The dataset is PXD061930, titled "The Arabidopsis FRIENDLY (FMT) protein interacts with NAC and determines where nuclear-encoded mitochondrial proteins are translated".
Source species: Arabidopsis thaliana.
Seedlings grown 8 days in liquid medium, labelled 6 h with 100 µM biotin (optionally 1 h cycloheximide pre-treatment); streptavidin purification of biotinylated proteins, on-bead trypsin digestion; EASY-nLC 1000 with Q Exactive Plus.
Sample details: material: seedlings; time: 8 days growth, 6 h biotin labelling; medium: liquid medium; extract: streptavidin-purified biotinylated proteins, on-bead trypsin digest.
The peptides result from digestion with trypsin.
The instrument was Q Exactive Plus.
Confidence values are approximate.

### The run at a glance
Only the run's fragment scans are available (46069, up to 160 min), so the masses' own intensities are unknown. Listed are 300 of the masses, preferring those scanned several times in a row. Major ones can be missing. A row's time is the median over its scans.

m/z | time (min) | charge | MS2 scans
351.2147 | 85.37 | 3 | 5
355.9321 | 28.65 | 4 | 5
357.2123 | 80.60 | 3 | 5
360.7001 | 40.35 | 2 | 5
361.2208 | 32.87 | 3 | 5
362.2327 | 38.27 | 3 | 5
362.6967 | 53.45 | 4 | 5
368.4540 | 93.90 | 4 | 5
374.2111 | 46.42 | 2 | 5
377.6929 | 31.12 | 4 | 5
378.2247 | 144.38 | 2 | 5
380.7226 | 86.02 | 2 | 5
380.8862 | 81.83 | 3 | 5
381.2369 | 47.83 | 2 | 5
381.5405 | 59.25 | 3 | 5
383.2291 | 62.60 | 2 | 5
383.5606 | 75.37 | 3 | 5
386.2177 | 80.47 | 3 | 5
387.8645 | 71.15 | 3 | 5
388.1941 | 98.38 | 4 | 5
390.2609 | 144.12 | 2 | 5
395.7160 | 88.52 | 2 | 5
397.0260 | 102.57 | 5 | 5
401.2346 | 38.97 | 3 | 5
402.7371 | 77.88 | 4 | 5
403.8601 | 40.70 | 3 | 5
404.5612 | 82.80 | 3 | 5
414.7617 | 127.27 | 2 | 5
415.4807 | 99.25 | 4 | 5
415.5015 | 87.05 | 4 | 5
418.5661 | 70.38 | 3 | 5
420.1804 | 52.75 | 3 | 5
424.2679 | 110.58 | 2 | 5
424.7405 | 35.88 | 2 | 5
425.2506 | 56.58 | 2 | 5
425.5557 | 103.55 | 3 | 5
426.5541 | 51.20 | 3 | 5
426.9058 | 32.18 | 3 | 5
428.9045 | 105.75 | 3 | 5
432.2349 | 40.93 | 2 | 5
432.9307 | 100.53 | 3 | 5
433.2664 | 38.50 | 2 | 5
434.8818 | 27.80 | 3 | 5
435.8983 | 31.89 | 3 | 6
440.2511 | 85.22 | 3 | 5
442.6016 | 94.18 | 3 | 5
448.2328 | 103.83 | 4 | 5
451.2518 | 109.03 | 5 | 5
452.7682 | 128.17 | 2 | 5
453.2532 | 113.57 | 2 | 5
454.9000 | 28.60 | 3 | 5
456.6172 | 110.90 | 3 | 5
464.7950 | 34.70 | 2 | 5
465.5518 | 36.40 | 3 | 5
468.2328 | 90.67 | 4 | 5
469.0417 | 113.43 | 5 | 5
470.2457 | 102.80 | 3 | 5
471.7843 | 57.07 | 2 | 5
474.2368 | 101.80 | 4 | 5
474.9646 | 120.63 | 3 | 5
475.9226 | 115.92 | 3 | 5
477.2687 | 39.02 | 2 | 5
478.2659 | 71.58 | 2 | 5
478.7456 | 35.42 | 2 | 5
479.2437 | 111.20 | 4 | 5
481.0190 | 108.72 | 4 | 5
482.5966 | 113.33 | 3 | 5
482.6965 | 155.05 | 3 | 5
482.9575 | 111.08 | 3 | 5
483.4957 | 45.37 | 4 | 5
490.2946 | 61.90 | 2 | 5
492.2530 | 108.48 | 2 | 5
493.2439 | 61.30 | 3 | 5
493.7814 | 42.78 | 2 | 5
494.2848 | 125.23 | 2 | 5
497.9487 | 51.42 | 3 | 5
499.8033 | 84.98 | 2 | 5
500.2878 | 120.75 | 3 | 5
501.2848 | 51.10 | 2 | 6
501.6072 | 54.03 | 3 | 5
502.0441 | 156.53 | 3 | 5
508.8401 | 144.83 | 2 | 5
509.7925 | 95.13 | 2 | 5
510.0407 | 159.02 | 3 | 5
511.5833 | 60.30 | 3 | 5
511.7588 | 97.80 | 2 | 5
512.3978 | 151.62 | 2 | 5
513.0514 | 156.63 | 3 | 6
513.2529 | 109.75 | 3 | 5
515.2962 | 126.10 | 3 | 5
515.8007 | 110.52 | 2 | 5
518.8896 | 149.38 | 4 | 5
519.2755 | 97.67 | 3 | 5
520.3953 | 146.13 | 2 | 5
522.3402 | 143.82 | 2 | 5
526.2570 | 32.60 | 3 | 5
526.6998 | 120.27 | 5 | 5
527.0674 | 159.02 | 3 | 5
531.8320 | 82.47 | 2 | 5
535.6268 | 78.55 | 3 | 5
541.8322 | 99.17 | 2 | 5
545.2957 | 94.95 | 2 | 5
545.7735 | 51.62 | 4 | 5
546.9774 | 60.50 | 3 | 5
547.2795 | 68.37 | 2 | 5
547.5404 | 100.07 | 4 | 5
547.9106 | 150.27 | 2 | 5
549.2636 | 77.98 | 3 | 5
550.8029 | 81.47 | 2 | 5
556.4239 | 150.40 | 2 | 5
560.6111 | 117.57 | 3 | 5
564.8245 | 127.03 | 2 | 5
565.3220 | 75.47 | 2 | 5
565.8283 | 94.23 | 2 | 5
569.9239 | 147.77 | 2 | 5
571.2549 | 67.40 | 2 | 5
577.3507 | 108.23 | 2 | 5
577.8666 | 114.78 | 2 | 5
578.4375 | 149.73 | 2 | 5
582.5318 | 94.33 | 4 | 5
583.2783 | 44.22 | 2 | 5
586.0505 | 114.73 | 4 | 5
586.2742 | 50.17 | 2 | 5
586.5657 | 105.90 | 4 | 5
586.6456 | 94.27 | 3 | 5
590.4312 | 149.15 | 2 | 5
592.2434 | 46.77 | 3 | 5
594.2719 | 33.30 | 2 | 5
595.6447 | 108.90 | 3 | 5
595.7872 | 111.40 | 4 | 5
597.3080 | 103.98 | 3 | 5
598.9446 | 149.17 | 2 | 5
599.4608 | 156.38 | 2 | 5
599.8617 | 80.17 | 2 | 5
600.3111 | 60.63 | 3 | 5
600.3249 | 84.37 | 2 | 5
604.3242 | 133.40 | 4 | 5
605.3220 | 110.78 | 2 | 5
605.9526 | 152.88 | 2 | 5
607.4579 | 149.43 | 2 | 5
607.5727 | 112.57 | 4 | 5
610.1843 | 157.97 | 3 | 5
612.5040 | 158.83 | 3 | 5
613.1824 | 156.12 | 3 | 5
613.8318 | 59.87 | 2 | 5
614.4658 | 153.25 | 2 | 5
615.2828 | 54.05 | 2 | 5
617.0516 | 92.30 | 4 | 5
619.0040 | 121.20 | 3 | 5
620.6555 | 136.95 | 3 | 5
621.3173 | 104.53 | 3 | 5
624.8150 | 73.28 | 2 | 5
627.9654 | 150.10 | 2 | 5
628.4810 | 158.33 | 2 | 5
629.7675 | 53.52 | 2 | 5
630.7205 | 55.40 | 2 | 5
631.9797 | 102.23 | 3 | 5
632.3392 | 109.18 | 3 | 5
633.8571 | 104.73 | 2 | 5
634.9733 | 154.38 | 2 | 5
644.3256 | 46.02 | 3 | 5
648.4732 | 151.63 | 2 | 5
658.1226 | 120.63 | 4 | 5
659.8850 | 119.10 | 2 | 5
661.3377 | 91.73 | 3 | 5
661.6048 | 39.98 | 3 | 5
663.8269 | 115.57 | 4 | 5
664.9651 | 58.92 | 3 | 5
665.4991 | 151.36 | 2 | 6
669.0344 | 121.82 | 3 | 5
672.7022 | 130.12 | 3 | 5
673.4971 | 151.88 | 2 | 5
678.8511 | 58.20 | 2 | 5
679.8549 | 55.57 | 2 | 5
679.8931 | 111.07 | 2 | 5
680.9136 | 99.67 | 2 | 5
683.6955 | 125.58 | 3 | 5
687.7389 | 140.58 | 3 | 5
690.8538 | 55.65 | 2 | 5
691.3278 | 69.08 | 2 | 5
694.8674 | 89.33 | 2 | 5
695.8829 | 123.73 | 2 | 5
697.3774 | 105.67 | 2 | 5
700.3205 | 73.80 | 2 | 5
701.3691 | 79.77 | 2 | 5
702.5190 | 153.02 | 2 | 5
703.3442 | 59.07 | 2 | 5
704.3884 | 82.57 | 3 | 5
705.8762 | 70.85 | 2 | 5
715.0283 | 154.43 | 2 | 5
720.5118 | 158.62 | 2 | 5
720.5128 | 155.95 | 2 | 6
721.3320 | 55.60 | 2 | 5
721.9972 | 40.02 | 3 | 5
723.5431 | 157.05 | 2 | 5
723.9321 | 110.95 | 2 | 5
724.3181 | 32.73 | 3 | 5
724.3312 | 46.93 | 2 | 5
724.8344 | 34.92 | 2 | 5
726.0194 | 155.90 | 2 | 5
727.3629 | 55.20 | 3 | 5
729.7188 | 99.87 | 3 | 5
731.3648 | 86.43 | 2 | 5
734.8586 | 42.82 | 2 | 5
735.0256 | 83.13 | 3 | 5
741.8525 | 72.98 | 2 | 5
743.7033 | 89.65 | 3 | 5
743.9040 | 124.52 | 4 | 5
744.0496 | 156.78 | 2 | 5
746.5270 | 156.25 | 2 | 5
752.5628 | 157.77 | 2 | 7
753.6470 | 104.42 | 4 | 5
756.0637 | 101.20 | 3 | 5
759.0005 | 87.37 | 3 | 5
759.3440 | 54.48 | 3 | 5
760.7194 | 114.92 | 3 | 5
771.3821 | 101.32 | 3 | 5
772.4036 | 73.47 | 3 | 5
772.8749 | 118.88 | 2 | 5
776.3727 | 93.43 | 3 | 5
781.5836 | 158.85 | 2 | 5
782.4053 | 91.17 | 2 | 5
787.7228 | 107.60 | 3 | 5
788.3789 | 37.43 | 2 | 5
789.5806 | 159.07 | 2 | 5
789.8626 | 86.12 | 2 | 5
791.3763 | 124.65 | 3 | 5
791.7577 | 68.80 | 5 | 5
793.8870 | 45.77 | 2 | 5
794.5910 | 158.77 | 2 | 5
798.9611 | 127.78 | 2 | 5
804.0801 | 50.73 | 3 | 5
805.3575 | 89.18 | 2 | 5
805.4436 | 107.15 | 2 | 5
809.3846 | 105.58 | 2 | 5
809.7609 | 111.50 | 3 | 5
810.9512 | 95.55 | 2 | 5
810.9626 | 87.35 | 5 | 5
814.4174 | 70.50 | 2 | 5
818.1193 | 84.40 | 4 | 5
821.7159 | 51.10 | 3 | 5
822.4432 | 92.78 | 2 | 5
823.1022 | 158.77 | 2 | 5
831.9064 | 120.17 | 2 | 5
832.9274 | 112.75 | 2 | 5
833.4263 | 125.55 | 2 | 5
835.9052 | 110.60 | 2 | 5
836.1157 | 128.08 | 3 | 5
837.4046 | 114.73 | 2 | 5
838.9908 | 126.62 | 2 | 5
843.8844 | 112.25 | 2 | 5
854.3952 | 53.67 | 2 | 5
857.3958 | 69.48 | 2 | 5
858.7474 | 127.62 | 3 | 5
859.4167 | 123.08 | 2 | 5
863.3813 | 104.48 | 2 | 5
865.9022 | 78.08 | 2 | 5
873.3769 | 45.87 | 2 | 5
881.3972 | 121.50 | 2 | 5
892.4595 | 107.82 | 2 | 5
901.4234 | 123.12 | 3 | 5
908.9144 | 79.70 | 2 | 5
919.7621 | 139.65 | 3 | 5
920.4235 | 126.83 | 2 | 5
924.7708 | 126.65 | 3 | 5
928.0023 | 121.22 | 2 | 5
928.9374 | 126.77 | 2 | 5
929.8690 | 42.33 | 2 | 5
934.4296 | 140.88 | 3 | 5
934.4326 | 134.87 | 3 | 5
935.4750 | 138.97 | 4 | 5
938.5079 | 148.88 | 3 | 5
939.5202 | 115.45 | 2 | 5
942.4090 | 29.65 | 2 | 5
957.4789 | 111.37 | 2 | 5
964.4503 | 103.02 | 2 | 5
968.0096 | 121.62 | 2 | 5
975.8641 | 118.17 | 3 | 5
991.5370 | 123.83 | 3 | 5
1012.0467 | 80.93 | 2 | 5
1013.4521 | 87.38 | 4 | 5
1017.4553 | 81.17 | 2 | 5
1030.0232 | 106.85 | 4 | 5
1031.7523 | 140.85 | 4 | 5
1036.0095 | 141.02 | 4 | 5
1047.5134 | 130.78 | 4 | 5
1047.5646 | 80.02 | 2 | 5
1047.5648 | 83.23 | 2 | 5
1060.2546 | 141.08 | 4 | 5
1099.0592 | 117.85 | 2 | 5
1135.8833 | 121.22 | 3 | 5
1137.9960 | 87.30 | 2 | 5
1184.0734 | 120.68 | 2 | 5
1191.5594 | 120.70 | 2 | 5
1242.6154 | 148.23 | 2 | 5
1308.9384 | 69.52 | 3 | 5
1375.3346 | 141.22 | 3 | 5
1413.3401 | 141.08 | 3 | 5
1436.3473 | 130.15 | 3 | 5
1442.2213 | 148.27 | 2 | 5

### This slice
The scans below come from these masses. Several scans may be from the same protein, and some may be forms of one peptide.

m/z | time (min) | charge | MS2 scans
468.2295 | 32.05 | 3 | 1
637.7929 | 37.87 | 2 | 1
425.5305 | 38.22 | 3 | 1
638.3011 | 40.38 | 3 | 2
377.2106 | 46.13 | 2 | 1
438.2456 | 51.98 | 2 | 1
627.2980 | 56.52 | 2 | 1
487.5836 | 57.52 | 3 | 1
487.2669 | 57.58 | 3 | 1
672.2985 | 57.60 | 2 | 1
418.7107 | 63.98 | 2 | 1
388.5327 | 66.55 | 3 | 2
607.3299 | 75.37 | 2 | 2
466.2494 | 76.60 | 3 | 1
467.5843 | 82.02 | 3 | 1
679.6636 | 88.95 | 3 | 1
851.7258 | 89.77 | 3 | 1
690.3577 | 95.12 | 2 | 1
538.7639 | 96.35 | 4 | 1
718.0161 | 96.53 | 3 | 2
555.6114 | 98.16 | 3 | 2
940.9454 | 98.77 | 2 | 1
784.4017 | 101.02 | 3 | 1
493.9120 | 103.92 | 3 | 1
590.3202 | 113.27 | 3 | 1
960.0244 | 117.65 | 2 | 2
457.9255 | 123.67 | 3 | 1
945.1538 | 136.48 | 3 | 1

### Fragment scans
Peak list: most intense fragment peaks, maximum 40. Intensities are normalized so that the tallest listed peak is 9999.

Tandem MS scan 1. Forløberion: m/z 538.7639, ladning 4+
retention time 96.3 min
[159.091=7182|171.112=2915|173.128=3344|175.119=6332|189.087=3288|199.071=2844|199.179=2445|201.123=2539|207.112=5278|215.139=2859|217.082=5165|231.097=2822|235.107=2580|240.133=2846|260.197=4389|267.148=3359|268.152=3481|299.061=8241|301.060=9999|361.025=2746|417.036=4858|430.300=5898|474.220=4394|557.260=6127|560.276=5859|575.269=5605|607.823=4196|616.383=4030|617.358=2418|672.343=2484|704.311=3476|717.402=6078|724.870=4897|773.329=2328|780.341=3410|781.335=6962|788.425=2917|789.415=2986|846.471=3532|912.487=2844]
Ranking: {"KSEETESEEEKETWGLLK": 0.90}
From: Protein transport protein SEC31 homolog B (SEC31B, Q8L611)
Annotation:
  159.091 imm W
  260.197 y2+
  430.300 y4+
  474.220 b4+
  557.260 b5-H2O+
  560.276 y14+++
  575.269 b5+
  607.823 y10-H2O++
  616.383 y5+
  672.343 y11-H2O++
  704.311 b6+
  724.870 y12++
  773.329 b7-H2O+
  846.471 y7+

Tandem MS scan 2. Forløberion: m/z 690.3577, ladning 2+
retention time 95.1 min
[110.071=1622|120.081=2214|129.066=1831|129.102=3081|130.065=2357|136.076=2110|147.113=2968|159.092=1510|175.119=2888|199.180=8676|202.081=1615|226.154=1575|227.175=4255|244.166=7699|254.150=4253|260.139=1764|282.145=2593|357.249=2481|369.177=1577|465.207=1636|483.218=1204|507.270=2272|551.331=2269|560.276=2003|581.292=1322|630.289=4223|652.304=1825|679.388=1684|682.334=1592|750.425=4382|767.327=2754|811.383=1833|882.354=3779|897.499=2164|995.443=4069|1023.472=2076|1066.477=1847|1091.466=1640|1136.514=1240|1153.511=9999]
Ranking: {"(-17.03)-QGISNFAQGHLPK": 0.99}
From: Protein MODIFIED TRANSPORT TO THE VACUOLE 1 (MTV1, Q9C5H4)
Annotation:
  110.071 imm H
  120.081 imm F
  129.102 y1-H2O+
  147.113 y1+
  202.081 int. SN
  226.154 y2-H2O+
  244.166 y2+
  254.150 a3+
  282.145 b3+
  357.249 y3+
  369.177 b4+
  465.207 b5-H2O+
  483.218 b5+
  551.331 y5+
  630.289 b6+
  679.388 y6+
  750.425 y7+
  811.383 b8-H2O+
  897.499 y8+
  1023.472 b10+

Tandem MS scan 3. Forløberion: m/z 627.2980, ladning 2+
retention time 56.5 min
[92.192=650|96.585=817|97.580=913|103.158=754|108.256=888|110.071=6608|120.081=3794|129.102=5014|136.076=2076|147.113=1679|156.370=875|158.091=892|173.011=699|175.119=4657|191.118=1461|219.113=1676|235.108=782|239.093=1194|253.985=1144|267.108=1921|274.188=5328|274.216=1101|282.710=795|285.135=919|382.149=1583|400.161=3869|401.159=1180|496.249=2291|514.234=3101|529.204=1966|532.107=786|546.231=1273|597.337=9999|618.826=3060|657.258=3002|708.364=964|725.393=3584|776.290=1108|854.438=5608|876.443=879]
Ranking: {"DFHEQPPEVR": 0.99}
From: a variant or close relative of 1-aminocyclopropane-1-carboxylate oxidase homolog 3 (At1g06650, Q8H1S4)
Annotation:
  110.071 imm H
  120.081 imm F
  158.091 y1-NH3+
  175.119 y1+
  235.108 a2+
  267.108 int. HE
  274.188 y2+
  285.135 int. FH
  382.149 b3-H2O+
  400.161 b3+
  496.249 y8++
  529.204 b4+
  597.337 y5+
  657.258 b5+
  708.364 y6-NH3+
  725.393 y6+
  854.438 y7+

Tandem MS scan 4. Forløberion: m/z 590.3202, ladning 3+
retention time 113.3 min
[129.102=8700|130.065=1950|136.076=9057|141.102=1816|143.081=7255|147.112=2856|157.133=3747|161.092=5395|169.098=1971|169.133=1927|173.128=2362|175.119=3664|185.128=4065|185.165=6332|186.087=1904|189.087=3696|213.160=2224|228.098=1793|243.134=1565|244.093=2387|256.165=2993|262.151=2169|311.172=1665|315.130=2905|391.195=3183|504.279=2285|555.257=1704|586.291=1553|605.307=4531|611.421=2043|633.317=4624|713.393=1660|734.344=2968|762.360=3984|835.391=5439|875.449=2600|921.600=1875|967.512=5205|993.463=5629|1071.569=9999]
Ranking: {"AAANELKPVLEEIESR": 0.99}
From: Conserved oligomeric Golgi complex subunit 3 (COG3, F4HQ84)
Annotation:
  143.081 b2+
  175.119 y1+
  262.151 y2+
  315.130 int. ANE
  391.195 y3+
  504.279 y4+
  633.317 y5+
  762.360 y6+
  875.449 y7+
  1071.569 y9+

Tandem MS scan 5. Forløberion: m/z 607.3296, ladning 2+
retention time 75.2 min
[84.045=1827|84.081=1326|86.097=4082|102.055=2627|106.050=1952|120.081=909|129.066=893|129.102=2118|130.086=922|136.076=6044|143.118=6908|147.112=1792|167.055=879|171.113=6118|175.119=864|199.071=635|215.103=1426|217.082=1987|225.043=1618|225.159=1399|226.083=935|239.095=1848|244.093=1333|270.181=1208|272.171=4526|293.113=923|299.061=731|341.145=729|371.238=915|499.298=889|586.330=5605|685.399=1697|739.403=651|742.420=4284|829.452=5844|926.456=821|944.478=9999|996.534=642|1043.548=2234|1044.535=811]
Ranking: {"GLVDSGVSQVPR": 0.99}
From: 1-aminocyclopropane-1-carboxylate oxidase homolog 3 (At1g06650, Q8H1S4)
Annotation:
  84.045 imm Q-NH3
  86.097 imm L/I
  143.118 a2+
  171.113 b2+
  175.119 y1+
  215.103 int. VD
  270.181 b3+
  272.171 y2+
  371.238 y3+
  499.298 y4+
  586.330 y5+
  685.399 y6+
  742.420 y7+
  829.452 y8+
  944.478 y9+
  1043.548 y10+

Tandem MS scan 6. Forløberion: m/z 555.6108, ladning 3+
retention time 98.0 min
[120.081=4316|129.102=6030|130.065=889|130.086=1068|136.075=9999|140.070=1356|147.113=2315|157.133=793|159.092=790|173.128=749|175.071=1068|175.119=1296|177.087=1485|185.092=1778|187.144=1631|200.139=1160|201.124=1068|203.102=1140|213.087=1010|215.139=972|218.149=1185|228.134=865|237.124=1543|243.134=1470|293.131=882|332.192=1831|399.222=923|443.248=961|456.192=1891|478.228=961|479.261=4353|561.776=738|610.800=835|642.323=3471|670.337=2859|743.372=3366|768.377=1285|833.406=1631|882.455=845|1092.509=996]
Ranking: {"ETTIKDYATYFNAK": 0.99}
From: 1-aminocyclopropane-1-carboxylate oxidase homolog 3 (At1g06650, Q8H1S4)
Annotation:
  120.081 imm F
  129.102 y1-H2O+
  130.086 y1-NH3+
  136.075 imm Y
  147.113 y1+
  187.144 int. TI-CO
  200.139 y2-H2O+
  201.124 y2-NH3+
  203.102 a2+
  213.087 b2-H2O+
  215.139 int. TI
  218.149 y2+
  332.192 y3+
  478.228 int. KDYA
  479.261 y4+
  610.800 y10++
  642.323 y5+
  670.337 b6-H2O+
  743.372 y6+
  833.406 b7-H2O+

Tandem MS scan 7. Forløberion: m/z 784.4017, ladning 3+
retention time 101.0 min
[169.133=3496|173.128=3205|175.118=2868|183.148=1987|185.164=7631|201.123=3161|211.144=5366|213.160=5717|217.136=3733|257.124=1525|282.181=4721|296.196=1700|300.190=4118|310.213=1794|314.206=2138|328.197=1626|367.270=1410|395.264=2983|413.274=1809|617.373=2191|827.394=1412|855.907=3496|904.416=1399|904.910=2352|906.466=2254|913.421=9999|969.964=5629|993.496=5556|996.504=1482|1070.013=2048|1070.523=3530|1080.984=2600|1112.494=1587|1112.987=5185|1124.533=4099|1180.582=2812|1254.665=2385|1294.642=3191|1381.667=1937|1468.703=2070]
Ranking: {"VLSLLN(+0.98)GGQSSGLMSSSDNTVKR": 0.99}
From: Protein MODIFIED TRANSPORT TO THE VACUOLE 1 (MTV1, Q9C5H4)
Annotation:
  173.128 int. LS-CO
  175.118 y1+
  185.164 a2+
  201.123 int. LS
  213.160 b2+
  282.181 b3-H2O+
  296.196 int. LSL-H2O
  300.190 b3+
  314.206 int. LSL
  395.264 b4-H2O+
  413.274 b4+
  617.373 y5+
  827.394 y16++
  855.907 y17++
  904.416 y18-H2O++
  904.910 y18-NH3++
  906.466 y8+
  913.421 y18++
  969.964 y19++
  993.496 y9+
  1070.013 y21++
  1070.523 y21++ isotope
  1124.533 y10+
  1294.642 y12+
  1381.667 y13+
  1468.703 y14+

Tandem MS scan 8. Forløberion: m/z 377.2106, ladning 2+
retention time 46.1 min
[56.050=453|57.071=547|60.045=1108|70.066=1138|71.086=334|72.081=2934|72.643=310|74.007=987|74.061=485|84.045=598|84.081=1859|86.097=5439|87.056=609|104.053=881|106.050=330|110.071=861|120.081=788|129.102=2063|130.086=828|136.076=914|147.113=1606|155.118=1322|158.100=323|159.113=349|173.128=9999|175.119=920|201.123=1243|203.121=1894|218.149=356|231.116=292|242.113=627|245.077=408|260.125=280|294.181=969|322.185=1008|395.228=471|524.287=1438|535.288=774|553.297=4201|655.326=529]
Ranking: {"SLGTTFK": 0.98}
From: ATP synthase protein MI25 (ATP4, Q04613)
Annotation:
  60.045 a1+
  74.061 imm T
  84.081 imm K-NH3
  86.097 imm L/I
  120.081 imm F
  129.102 y1-H2O+
  130.086 y1-NH3+
  147.113 y1+
  173.128 a2+
  201.123 b2+
  242.113 int. GTT-H2O
  260.125 int. GTT
  294.181 y2+
  395.228 y3+
  535.288 y5-H2O+
  553.297 y5+

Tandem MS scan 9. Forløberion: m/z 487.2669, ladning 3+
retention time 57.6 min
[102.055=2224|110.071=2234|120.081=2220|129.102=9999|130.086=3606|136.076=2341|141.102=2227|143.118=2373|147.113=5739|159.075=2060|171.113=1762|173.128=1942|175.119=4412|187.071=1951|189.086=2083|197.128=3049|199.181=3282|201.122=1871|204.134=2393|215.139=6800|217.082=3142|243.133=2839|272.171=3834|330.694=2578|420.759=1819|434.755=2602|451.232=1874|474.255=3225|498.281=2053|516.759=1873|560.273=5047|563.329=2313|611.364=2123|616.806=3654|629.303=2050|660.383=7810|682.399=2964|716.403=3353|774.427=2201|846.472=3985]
Ranking: {"ELVSKENPPKYR": 0.90}
From: a variant or close relative of 1-aminocyclopropane-1-carboxylate oxidase homolog 3 (At1g06650, Q8H1S4)
Annotation:
  102.055 a1+
  136.076 imm Y
  175.119 y1+
  215.139 a2+
  243.133 b2+
  330.694 y5++
  563.329 y4+
  660.383 y5+
  774.427 y6+

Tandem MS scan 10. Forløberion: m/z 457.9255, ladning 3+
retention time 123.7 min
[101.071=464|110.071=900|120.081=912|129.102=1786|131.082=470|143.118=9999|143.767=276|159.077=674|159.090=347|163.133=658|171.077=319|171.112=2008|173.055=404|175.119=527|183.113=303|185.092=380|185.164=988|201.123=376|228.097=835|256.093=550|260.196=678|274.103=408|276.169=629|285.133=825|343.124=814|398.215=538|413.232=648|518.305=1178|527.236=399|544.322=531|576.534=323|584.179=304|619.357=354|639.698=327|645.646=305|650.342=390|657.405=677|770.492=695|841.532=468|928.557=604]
Ranking: {"GLDGTSALLHFKI": 0.99}
From: 1-aminocyclopropane-1-carboxylate oxidase homolog 3 (At1g06650, Q8H1S4)
Annotation:
  110.071 imm H
  120.081 imm F
  131.082 int. GT-CO
  143.118 a2+
  159.077 int. GT
  171.112 b2+
  173.055 int. DG
  256.093 int. DGT-H2O
  260.196 y2+
  274.103 int. DGT
  276.169 int. FK
  285.133 int. HF
  398.215 int. LHF
  413.232 int. HFK
  544.322 y4+
  657.405 y5+
  770.492 y6+
  841.532 y7+
  928.557 y8+

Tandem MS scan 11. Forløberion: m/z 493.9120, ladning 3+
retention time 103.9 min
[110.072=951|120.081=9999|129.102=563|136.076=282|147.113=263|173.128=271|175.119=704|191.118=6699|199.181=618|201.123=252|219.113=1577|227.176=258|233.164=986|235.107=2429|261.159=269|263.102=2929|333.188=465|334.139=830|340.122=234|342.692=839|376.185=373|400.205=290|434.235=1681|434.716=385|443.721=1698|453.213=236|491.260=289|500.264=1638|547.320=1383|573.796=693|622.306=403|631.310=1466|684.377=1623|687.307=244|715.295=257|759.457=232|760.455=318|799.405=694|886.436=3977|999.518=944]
Ranking: {"AFDFISDHLTSAR": 0.99}
From: Protein MODIFIED TRANSPORT TO THE VACUOLE 1 (MTV1, Q9C5H4)
Annotation:
  110.072 imm H
  120.081 imm F
  173.128 int. IS-CO
  175.119 y1+
  191.118 a2+
  201.123 int. IS
  219.113 b2+
  233.164 int. FI-CO
  235.107 int. FD-CO
  261.159 int. FI
  263.102 int. FD
  333.188 y3+
  334.139 b3+
  340.122 int. SDH
  342.692 y6++
  376.185 int. DFI
  400.205 y7++
  434.235 y4+
  434.716 y8-H2O++
  443.721 y8++
  491.260 y9-H2O++
  500.264 y9++
  547.320 y5+
  573.796 y10++
  622.306 y11-H2O++
  631.310 y11++
  684.377 y6+
  799.405 y7+
  886.436 y8+
  999.518 y9+

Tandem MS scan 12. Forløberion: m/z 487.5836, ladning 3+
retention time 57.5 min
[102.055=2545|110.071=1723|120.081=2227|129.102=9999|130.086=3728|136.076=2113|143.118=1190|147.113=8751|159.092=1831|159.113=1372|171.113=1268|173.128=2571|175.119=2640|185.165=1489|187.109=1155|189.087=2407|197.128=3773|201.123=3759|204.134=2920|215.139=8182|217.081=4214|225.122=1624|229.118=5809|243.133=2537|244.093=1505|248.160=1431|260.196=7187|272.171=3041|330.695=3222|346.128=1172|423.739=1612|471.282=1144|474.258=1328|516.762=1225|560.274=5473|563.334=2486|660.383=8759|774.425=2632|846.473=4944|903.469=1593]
Ranking: {"ELVSEENPPKYR": 0.99}
From: 1-aminocyclopropane-1-carboxylate oxidase homolog 3 (At1g06650, Q8H1S4) (or a close relative)
Annotation:
  102.055 a1+
  136.076 imm Y
  175.119 y1+
  215.139 a2+
  225.122 b2-H2O+
  243.133 b2+
  330.695 y5++
  516.762 y8++
  560.274 y9++
  563.334 y4+
  660.383 y5+
  774.425 y6+
  903.469 y7+

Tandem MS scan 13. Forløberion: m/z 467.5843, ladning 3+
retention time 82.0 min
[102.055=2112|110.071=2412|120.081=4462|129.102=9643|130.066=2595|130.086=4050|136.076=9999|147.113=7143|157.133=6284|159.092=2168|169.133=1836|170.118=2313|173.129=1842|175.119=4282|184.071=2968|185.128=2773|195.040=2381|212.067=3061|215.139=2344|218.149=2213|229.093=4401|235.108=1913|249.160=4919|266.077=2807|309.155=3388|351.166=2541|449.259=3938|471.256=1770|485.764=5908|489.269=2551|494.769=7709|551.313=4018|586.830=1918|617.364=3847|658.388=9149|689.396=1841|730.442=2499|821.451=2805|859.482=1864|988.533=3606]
Ranking: {"NNAIEEIKEAAAK": 0.99}
From: 1-aminocyclopropane-1-carboxylate oxidase homolog 3 (At1g06650, Q8H1S4)
Annotation:
  102.055 imm E
  129.102 y1-H2O+
  130.086 y1-NH3+
  147.113 y1+
  212.067 b2-NH3+
  218.149 y2+
  229.093 b2+
  471.256 y5-H2O+
  485.764 y9-H2O++
  489.269 y5+
  494.769 y9++
  551.313 y10++
  586.830 y11++
  617.364 y6+
  730.442 y7+
  859.482 y8+
  988.533 y9+

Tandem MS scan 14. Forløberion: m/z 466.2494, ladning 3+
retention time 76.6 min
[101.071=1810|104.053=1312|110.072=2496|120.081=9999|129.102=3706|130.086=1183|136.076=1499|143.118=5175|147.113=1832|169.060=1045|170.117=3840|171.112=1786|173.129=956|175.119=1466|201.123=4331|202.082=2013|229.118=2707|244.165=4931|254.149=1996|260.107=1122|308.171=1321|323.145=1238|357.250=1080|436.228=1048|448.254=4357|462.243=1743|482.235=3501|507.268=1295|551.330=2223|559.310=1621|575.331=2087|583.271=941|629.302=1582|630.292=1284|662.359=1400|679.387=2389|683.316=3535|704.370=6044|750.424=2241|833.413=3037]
Relative to scan 2, this peptide measures about 17.03 Da heavier. Shared peaks include scan 2's y1+, y2+, y3+, y5+, y6+ and y7+.
Ranking: {"QGISNFAQGHLPK": 0.99}
From: Protein MODIFIED TRANSPORT TO THE VACUOLE 1 (MTV1, Q9C5H4)
Annotation:
  101.071 a1+
  110.072 imm H
  120.081 imm F
  129.102 y1-H2O+
  130.086 y1-NH3+
  147.113 y1+
  169.060 b2-NH3+
  244.165 y2+
  308.171 int. GHL
  323.145 int. QGH
  357.250 y3+
  436.228 int. QGHL
  482.235 b5-H2O+
  551.330 y5+
  629.302 b6-H2O+
  630.292 b6-NH3+
  662.359 y6-NH3+
  679.387 y6+
  750.424 y7+
Probable co-eluting peptide: VEELTWR [z=2] - y1+ 175.119, b2+ 229.118, y3+ 462.243, y4+ 575.331, y5+ 704.370, y6+ 833.413

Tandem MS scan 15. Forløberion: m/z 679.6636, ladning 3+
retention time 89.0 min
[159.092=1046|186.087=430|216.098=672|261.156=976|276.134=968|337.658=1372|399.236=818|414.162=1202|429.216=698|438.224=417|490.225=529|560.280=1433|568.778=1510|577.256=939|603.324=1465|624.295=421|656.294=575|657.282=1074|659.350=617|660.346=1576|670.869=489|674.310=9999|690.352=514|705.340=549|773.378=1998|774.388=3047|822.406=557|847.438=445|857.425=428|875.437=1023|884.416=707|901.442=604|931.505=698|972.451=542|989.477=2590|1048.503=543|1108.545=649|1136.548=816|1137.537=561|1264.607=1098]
Ranking: {"RIEGFGNTNFQVPSNDNK": 0.99}
From: Protein MODIFIED TRANSPORT TO THE VACUOLE 1 (MTV1, Q9C5H4)
Annotation:
  216.098 int. NT
  261.156 y2+
  276.134 int. FQ
  337.658 y6++
  399.236 b3+
  414.162 int. PSND
  429.216 b8-H2O++
  438.224 b8++
  490.225 y4+
  568.778 b10++
  577.256 y5+
  603.324 b5+
  624.295 b11-NH3++
  656.294 y6-H2O+
  657.282 y6-NH3+
  660.346 b6+
  674.310 y6+
  773.378 y7+
  774.388 b7+
  822.406 b15-H2O++
  847.438 a8+
  857.425 b8-H2O+
  875.437 b8+
  901.442 y8+
  972.451 b9-NH3+
  989.477 b9+
  1048.503 y9+
  1136.548 b10+
  1264.607 b11+

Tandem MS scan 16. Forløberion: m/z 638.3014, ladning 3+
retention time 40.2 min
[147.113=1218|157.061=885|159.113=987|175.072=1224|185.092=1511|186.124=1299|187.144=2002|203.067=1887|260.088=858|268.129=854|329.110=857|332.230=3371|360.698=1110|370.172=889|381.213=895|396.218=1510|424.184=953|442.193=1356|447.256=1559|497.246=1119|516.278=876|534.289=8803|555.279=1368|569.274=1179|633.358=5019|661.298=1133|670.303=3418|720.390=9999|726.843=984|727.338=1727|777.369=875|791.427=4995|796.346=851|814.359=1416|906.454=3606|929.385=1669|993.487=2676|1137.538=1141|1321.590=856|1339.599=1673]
Ranking: unidentified

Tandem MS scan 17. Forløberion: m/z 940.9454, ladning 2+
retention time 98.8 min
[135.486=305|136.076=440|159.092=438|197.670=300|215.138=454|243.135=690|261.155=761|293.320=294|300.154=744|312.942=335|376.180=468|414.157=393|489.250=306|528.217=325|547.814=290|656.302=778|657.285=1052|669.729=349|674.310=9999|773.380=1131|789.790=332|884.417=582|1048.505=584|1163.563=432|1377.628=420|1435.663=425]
Against scan 15, the neutral mass is about 156.09 Da lighter. Shared peaks include that scan's y2+, y6+, y7+ and y9+. Shifted by that mass: that scan's b3+ to 243.135 (b2+ here).
Ranking: {"IEGFGNTNFQVPSNDNK": 0.99}
From: Protein MODIFIED TRANSPORT TO THE VACUOLE 1 (MTV1, Q9C5H4)
Annotation:
  215.138 a2+
  243.135 b2+
  261.155 y2+
  300.154 b3+
  376.180 y3+
  656.302 y6-H2O+
  657.285 y6-NH3+
  674.310 y6+
  773.380 y7+
  884.417 y16++
  1048.505 y9+
  1377.628 y12+

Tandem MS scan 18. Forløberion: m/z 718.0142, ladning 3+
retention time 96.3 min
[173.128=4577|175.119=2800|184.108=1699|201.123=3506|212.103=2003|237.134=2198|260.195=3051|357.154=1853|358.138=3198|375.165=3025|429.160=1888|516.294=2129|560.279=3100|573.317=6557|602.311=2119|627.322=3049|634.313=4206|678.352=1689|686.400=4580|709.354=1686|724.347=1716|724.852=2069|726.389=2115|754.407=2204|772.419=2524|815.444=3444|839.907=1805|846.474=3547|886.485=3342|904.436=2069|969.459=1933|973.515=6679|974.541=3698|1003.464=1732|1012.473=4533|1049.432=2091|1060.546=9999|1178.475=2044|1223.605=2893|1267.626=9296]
Ranking: {"KSEETESEEEKETWGLLK": 0.90}
From: Protein transport protein SEC31 homolog B (SEC31B, Q8L611)
Annotation:
  260.195 y2+
  839.907 y14++
  846.474 y7+
  904.436 y15++
  1003.464 b17++
  1012.473 y17++
  1049.432 b9+
  1178.475 b10+

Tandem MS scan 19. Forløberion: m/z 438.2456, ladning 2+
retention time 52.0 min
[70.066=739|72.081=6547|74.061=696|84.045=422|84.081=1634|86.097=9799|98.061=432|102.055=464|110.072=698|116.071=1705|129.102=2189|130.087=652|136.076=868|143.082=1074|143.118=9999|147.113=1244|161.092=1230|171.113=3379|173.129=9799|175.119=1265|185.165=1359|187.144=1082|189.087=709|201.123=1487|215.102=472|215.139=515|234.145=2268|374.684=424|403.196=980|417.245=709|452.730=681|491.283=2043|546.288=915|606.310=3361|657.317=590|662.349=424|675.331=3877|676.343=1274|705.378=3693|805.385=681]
Ranking: {"GLVDSGISK": 0.99}
From: a variant or close relative of 1-aminocyclopropane-1-carboxylate oxidase homolog 3 (At1g06650, Q8H1S4)
Annotation:
  72.081 imm V
  84.081 imm K-NH3
  86.097 imm L/I
  129.102 y1-H2O+
  130.087 y1-NH3+
  143.118 a2+
  147.113 y1+
  171.113 b2+
  173.129 int. IS-CO
  201.123 int. IS
  215.102 int. VD
  234.145 y2+
  491.283 y5+
  606.310 y6+
  705.378 y7+

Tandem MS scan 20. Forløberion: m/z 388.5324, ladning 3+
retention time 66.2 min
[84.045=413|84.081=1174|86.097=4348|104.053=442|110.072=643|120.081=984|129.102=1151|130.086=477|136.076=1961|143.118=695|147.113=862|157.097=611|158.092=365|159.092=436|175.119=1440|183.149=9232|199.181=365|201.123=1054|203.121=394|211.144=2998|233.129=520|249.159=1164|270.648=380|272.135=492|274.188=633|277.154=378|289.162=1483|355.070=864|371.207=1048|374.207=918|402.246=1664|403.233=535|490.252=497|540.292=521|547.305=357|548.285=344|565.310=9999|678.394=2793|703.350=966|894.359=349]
Ranking: {"SPYIYHIDR": 0.99}
From: HXXXD-type acyl-transferase family protein (MBD2.2, Q9FMN6)
Annotation:
  86.097 imm L/I
  110.072 imm H
  136.076 imm Y
  157.097 a2+
  158.092 y1-NH3+
  175.119 y1+
  270.648 y4++
  272.135 y2-H2O+
  374.207 int. PYI
  403.233 y3+
  490.252 y7++
  540.292 y4+
  703.350 y5+

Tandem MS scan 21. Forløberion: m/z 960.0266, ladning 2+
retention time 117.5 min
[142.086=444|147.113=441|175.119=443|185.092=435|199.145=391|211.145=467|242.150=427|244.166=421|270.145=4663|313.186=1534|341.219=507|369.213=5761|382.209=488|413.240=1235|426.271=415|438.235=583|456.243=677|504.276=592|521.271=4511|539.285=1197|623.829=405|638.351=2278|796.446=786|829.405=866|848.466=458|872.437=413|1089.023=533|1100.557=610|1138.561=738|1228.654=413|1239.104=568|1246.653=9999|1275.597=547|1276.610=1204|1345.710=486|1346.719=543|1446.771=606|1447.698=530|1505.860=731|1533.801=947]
Ranking: none found

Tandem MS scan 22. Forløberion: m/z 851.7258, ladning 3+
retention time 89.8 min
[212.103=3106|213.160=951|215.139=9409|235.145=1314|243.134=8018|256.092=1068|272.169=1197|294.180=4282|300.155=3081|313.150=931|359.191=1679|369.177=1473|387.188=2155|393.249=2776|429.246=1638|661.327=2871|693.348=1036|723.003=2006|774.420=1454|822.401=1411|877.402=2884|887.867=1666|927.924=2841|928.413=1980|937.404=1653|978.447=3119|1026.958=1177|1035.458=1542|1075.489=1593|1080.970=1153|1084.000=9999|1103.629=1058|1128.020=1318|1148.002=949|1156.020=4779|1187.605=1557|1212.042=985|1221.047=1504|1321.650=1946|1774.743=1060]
Ranking: {"LEGSPNTTSETDLRDDENADVFK": 0.99}
From: Conserved oligomeric Golgi complex subunit 3 (COG3, F4HQ84)
Annotation:
  212.103 int. PN
  215.139 a2+
  243.134 b2+
  294.180 y2+
  300.155 b3+
  313.150 int. PNT
  359.191 a4+
  369.177 b4-H2O+
  387.188 b4+
  393.249 y3+
  661.327 y11++
  693.348 y6+
  822.401 y7+
  877.402 y15++
  927.924 y16++
  978.447 y17++
  1026.958 y18-NH3++
  1035.458 y18++
  1075.489 y19-NH3++
  1080.970 b20++
  1084.000 y19++
  1156.020 y21++
  1212.042 y22-NH3++
  1321.650 y11+

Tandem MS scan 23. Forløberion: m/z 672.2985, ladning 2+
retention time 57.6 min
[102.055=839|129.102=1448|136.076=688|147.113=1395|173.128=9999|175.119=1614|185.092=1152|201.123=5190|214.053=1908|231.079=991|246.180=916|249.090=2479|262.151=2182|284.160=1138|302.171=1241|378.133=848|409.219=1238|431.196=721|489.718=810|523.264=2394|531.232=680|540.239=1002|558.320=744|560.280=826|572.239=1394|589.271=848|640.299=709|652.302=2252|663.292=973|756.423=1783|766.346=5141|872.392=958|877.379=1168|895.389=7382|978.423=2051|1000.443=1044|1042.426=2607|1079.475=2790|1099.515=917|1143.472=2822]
Ranking: {"SLTM(+15.99)ENENFSR": 0.99}
From: Protein MODIFIED TRANSPORT TO THE VACUOLE 1 (MTV1, Q9C5H4)
Annotation:
  102.055 imm E
  173.128 a2+
  175.119 y1+
  201.123 b2+
  231.079 int. TM(+15.99)-H2O
  249.090 int. TM(+15.99)
  262.151 y2+
  284.160 b3-H2O+
  302.171 b3+
  378.133 int. TM(+15.99)E
  409.219 y3+
  431.196 b4-H2O+
  523.264 y4+
  540.239 y9-CH4SO++
  572.239 y9++
  640.299 p-CH4SO++
  652.302 y5+
  663.292 p-H2O++
  766.346 y6+
  877.379 y7-H2O+
  895.389 y7+
  978.423 y8-CH4SO+
  1042.426 y8+
  1079.475 y9-CH4SO+
  1143.472 y9+
Probable co-eluting peptide: DRGPYPADQVVK [z=2] - y1+ 147.113, y2+ 246.180, b5+ 589.271, y7+ 756.423, b8+ 872.392, b9+ 1000.443, b10+ 1099.515

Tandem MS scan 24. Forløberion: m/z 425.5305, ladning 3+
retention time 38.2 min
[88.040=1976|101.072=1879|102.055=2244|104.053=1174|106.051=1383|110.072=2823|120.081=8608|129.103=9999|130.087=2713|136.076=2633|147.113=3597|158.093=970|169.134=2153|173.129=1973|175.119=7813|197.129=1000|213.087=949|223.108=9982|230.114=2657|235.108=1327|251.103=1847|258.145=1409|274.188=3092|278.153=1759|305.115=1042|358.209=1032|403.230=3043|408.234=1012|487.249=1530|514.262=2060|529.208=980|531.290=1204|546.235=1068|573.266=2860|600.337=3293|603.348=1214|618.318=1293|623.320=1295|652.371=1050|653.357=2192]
Ranking: {"DFHEQSQEVR": 0.99}
From: 1-aminocyclopropane-1-carboxylate oxidase homolog 3 (At1g06650, Q8H1S4)
Annotation:
  88.040 a1+
  101.072 imm Q
  102.055 imm E
  110.072 imm H
  120.081 imm F
  158.093 y1-NH3+
  175.119 y1+
  235.108 a2+
  274.188 y2+
  403.230 y3+
  514.262 y4-NH3+
  529.208 b4+
  531.290 y4+
  618.318 y5+

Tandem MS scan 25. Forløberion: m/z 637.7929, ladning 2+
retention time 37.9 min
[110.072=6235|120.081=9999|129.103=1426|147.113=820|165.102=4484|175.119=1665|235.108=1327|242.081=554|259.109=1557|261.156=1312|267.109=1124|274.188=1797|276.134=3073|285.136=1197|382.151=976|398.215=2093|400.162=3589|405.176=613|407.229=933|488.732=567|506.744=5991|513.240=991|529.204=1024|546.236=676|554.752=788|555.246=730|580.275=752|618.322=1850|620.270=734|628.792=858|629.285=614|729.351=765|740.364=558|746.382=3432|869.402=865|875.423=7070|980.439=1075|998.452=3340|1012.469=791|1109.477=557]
The same neutral mass as scan 24, in a different charge state and at about the same time. The peaks in common include that scan's b4+, y1+, y2+ and y5+.
Ranking: {"DFHEQSQEVR": 0.99}
From: 1-aminocyclopropane-1-carboxylate oxidase homolog 3 (At1g06650, Q8H1S4)
Annotation:
  110.072 imm H
  120.081 imm F
  175.119 y1+
  235.108 a2+
  267.109 int. HE
  274.188 y2+
  285.136 int. FH
  382.151 b3-H2O+
  400.162 b3+
  506.744 y8++
  529.204 b4+
  580.275 y9++
  618.322 y5+
  628.792 p-H2O++
  629.285 p-NH3++
  729.351 y6-NH3+
  746.382 y6+
  875.423 y7+

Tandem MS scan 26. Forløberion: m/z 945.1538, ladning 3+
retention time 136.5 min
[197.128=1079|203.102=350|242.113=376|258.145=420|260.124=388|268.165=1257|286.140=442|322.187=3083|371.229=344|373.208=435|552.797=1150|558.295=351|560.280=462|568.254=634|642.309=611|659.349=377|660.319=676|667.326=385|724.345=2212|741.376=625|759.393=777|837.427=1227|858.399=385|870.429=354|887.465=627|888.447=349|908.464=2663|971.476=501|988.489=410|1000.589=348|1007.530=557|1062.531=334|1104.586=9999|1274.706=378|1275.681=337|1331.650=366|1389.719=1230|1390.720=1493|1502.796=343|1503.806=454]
Ranking: {"TTGLTDAVQTGTGQLN(+0.98)GIPVALGVMDFR": 0.90}
From: Acetyl-coenzyme A carboxylase carboxyl transferase subunit beta, chloroplastic (accD, P56765)
Annotation:
  197.128 int. PV
  203.102 b2+
  242.113 b3-H2O+
  260.124 b3+
  268.165 int. GIP
  286.140 int. DAV
  322.187 y2+
  373.208 b4+
  552.797 y10++
  568.254 y4+
  642.309 b7-H2O+
  660.319 b7+
  667.326 y5+
  724.345 y6+
  741.376 b8-H2O+
  759.393 b8+
  837.427 y7+
  908.464 y8+
  971.476 b10-NH3+
  988.489 b10+
  1007.530 y9+
  1104.586 y10+
  1331.650 b14+
  1389.719 y13+
  1390.720 y13+ isotope
  1502.796 y14+
  1503.806 y14+ isotope

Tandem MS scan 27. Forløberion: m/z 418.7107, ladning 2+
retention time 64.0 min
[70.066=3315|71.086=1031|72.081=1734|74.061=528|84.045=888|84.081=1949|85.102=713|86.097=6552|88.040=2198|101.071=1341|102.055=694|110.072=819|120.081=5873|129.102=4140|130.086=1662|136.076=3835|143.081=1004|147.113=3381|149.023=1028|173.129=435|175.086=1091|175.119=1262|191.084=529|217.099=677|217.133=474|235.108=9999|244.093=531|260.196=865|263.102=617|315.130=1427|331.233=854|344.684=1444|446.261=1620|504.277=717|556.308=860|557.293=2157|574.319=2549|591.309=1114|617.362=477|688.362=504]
Ranking: {"DFQDAIK": 0.98}
From: 1-aminocyclopropane-1-carboxylate oxidase homolog 3 (At1g06650, Q8H1S4) (or a close relative)
Annotation:
  84.045 imm Q-NH3
  84.081 imm K-NH3
  86.097 imm L/I
  88.040 a1+
  101.071 imm Q
  120.081 imm F
  129.102 y1-H2O+
  130.086 y1-NH3+
  147.113 y1+
  235.108 a2+
  244.093 int. QD
  260.196 y2+
  263.102 b2+
  315.130 int. QDA
  331.233 y3+
  446.261 y4+
  556.308 y5-H2O+
  557.293 y5-NH3+
  574.319 y5+

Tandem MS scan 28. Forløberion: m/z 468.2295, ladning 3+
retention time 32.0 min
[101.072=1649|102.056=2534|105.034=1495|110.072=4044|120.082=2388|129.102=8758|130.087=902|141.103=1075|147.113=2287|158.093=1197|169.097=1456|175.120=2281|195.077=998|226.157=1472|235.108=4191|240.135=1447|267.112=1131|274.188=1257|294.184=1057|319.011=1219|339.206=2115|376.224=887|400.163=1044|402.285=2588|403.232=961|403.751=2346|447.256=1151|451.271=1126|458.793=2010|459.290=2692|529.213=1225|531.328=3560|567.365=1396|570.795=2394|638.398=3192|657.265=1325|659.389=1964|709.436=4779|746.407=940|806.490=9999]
Relative to scan 25, this peptide measures about 128.10 Da heavier. The peaks in common include scan 25's b3+ and b4+. Moved by the same mass, divided by the ion's charge: that scan's y2+ to 402.285 (y3+ here), y5+ to 746.407 (y6+ here), y8++ to 570.795 (y9++ here).
Ranking: {"DFHEQSQEVRK": 0.99}
From: 1-aminocyclopropane-1-carboxylate oxidase homolog 3 (At1g06650, Q8H1S4)
Annotation:
  101.072 imm Q
  102.056 imm E
  110.072 imm H
  120.082 imm F
  129.102 y1-H2O+
  130.087 y1-NH3+
  147.113 y1+
  235.108 a2+
  400.163 b3+
  402.285 y3+
  529.213 b4+
  531.328 y4+
  570.795 y9++
  657.265 b5+
  659.389 y5+
  746.407 y6+
Probable co-eluting peptide: KPAAVPPVR [z=2] - y1+ 175.120, b2+ 226.157, y2+ 274.188, y5+ 567.365, y6+ 638.398, y7+ 709.436, y8+ 806.490

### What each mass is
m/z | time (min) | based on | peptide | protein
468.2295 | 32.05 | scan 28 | DFHEQSQEVRK | At1g06650
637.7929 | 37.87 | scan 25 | DFHEQSQEVR | At1g06650
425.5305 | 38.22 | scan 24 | DFHEQSQEVR | At1g06650
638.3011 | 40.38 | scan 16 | unlabelled | -
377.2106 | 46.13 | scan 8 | SLGTTFK | ATP4
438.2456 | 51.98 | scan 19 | GLVDSGISK | a variant or close relative of At1g06650
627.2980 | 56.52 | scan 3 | DFHEQPPEVR | a variant or close relative of At1g06650
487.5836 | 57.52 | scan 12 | ELVSEENPPKYR | At1g06650 (or a close relative)
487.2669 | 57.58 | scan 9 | ELVSKENPPKYR | a variant or close relative of At1g06650
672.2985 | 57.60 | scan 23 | SLTM(+15.99)ENENFSR | MTV1
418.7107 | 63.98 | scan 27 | DFQDAIK | At1g06650 (or a close relative)
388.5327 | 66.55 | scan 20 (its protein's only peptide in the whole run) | SPYIYHIDR | MBD2.2 (rests on one peptide)
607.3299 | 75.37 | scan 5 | GLVDSGVSQVPR | At1g06650
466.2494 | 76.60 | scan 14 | QGISNFAQGHLPK | MTV1
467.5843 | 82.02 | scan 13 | NNAIEEIKEAAAK | At1g06650
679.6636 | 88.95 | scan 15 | RIEGFGNTNFQVPSNDNK | MTV1
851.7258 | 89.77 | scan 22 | LEGSPNTTSETDLRDDENADVFK | COG3
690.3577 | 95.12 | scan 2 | (-17.03)-QGISNFAQGHLPK | MTV1
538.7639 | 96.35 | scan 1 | KSEETESEEEKETWGLLK | SEC31B
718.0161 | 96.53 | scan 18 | KSEETESEEEKETWGLLK | SEC31B
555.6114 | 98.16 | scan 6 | ETTIKDYATYFNAK | At1g06650
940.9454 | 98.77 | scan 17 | IEGFGNTNFQVPSNDNK | MTV1
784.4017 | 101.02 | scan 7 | VLSLLN(+0.98)GGQSSGLMSSSDNTVKR | MTV1
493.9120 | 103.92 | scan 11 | AFDFISDHLTSAR | MTV1
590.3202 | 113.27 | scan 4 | AAANELKPVLEEIESR | COG3
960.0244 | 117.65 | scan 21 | unlabelled | -
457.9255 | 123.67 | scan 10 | GLDGTSALLHFKI | At1g06650
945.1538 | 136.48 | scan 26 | TTGLTDAVQTGTGQLN(+0.98)GIPVALGVMDFR | accD

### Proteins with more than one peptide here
- Scans 2, 7, 11, 14, 15, 17 and 23: 6 peptides of Protein MODIFIED TRANSPORT TO THE VACUOLE 1 (MTV1, Q9C5H4). These scans cover residues 147-164, 180-192, 209-219, 368-390 and 672-684 of its 690 residues.
- Scans 3, 5, 6, 9, 10, 12, 13, 19, 24, 25, 27 and 28: 11 peptides of 1-aminocyclopropane-1-carboxylate oxidase homolog 3 (At1g06650, Q8H1S4) or of its close relatives.
- Scans 4 and 22: 2 peptides of Conserved oligomeric Golgi complex subunit 3 (COG3, F4HQ84). These scans cover residues 293-308 and 483-505 of its 784 residues.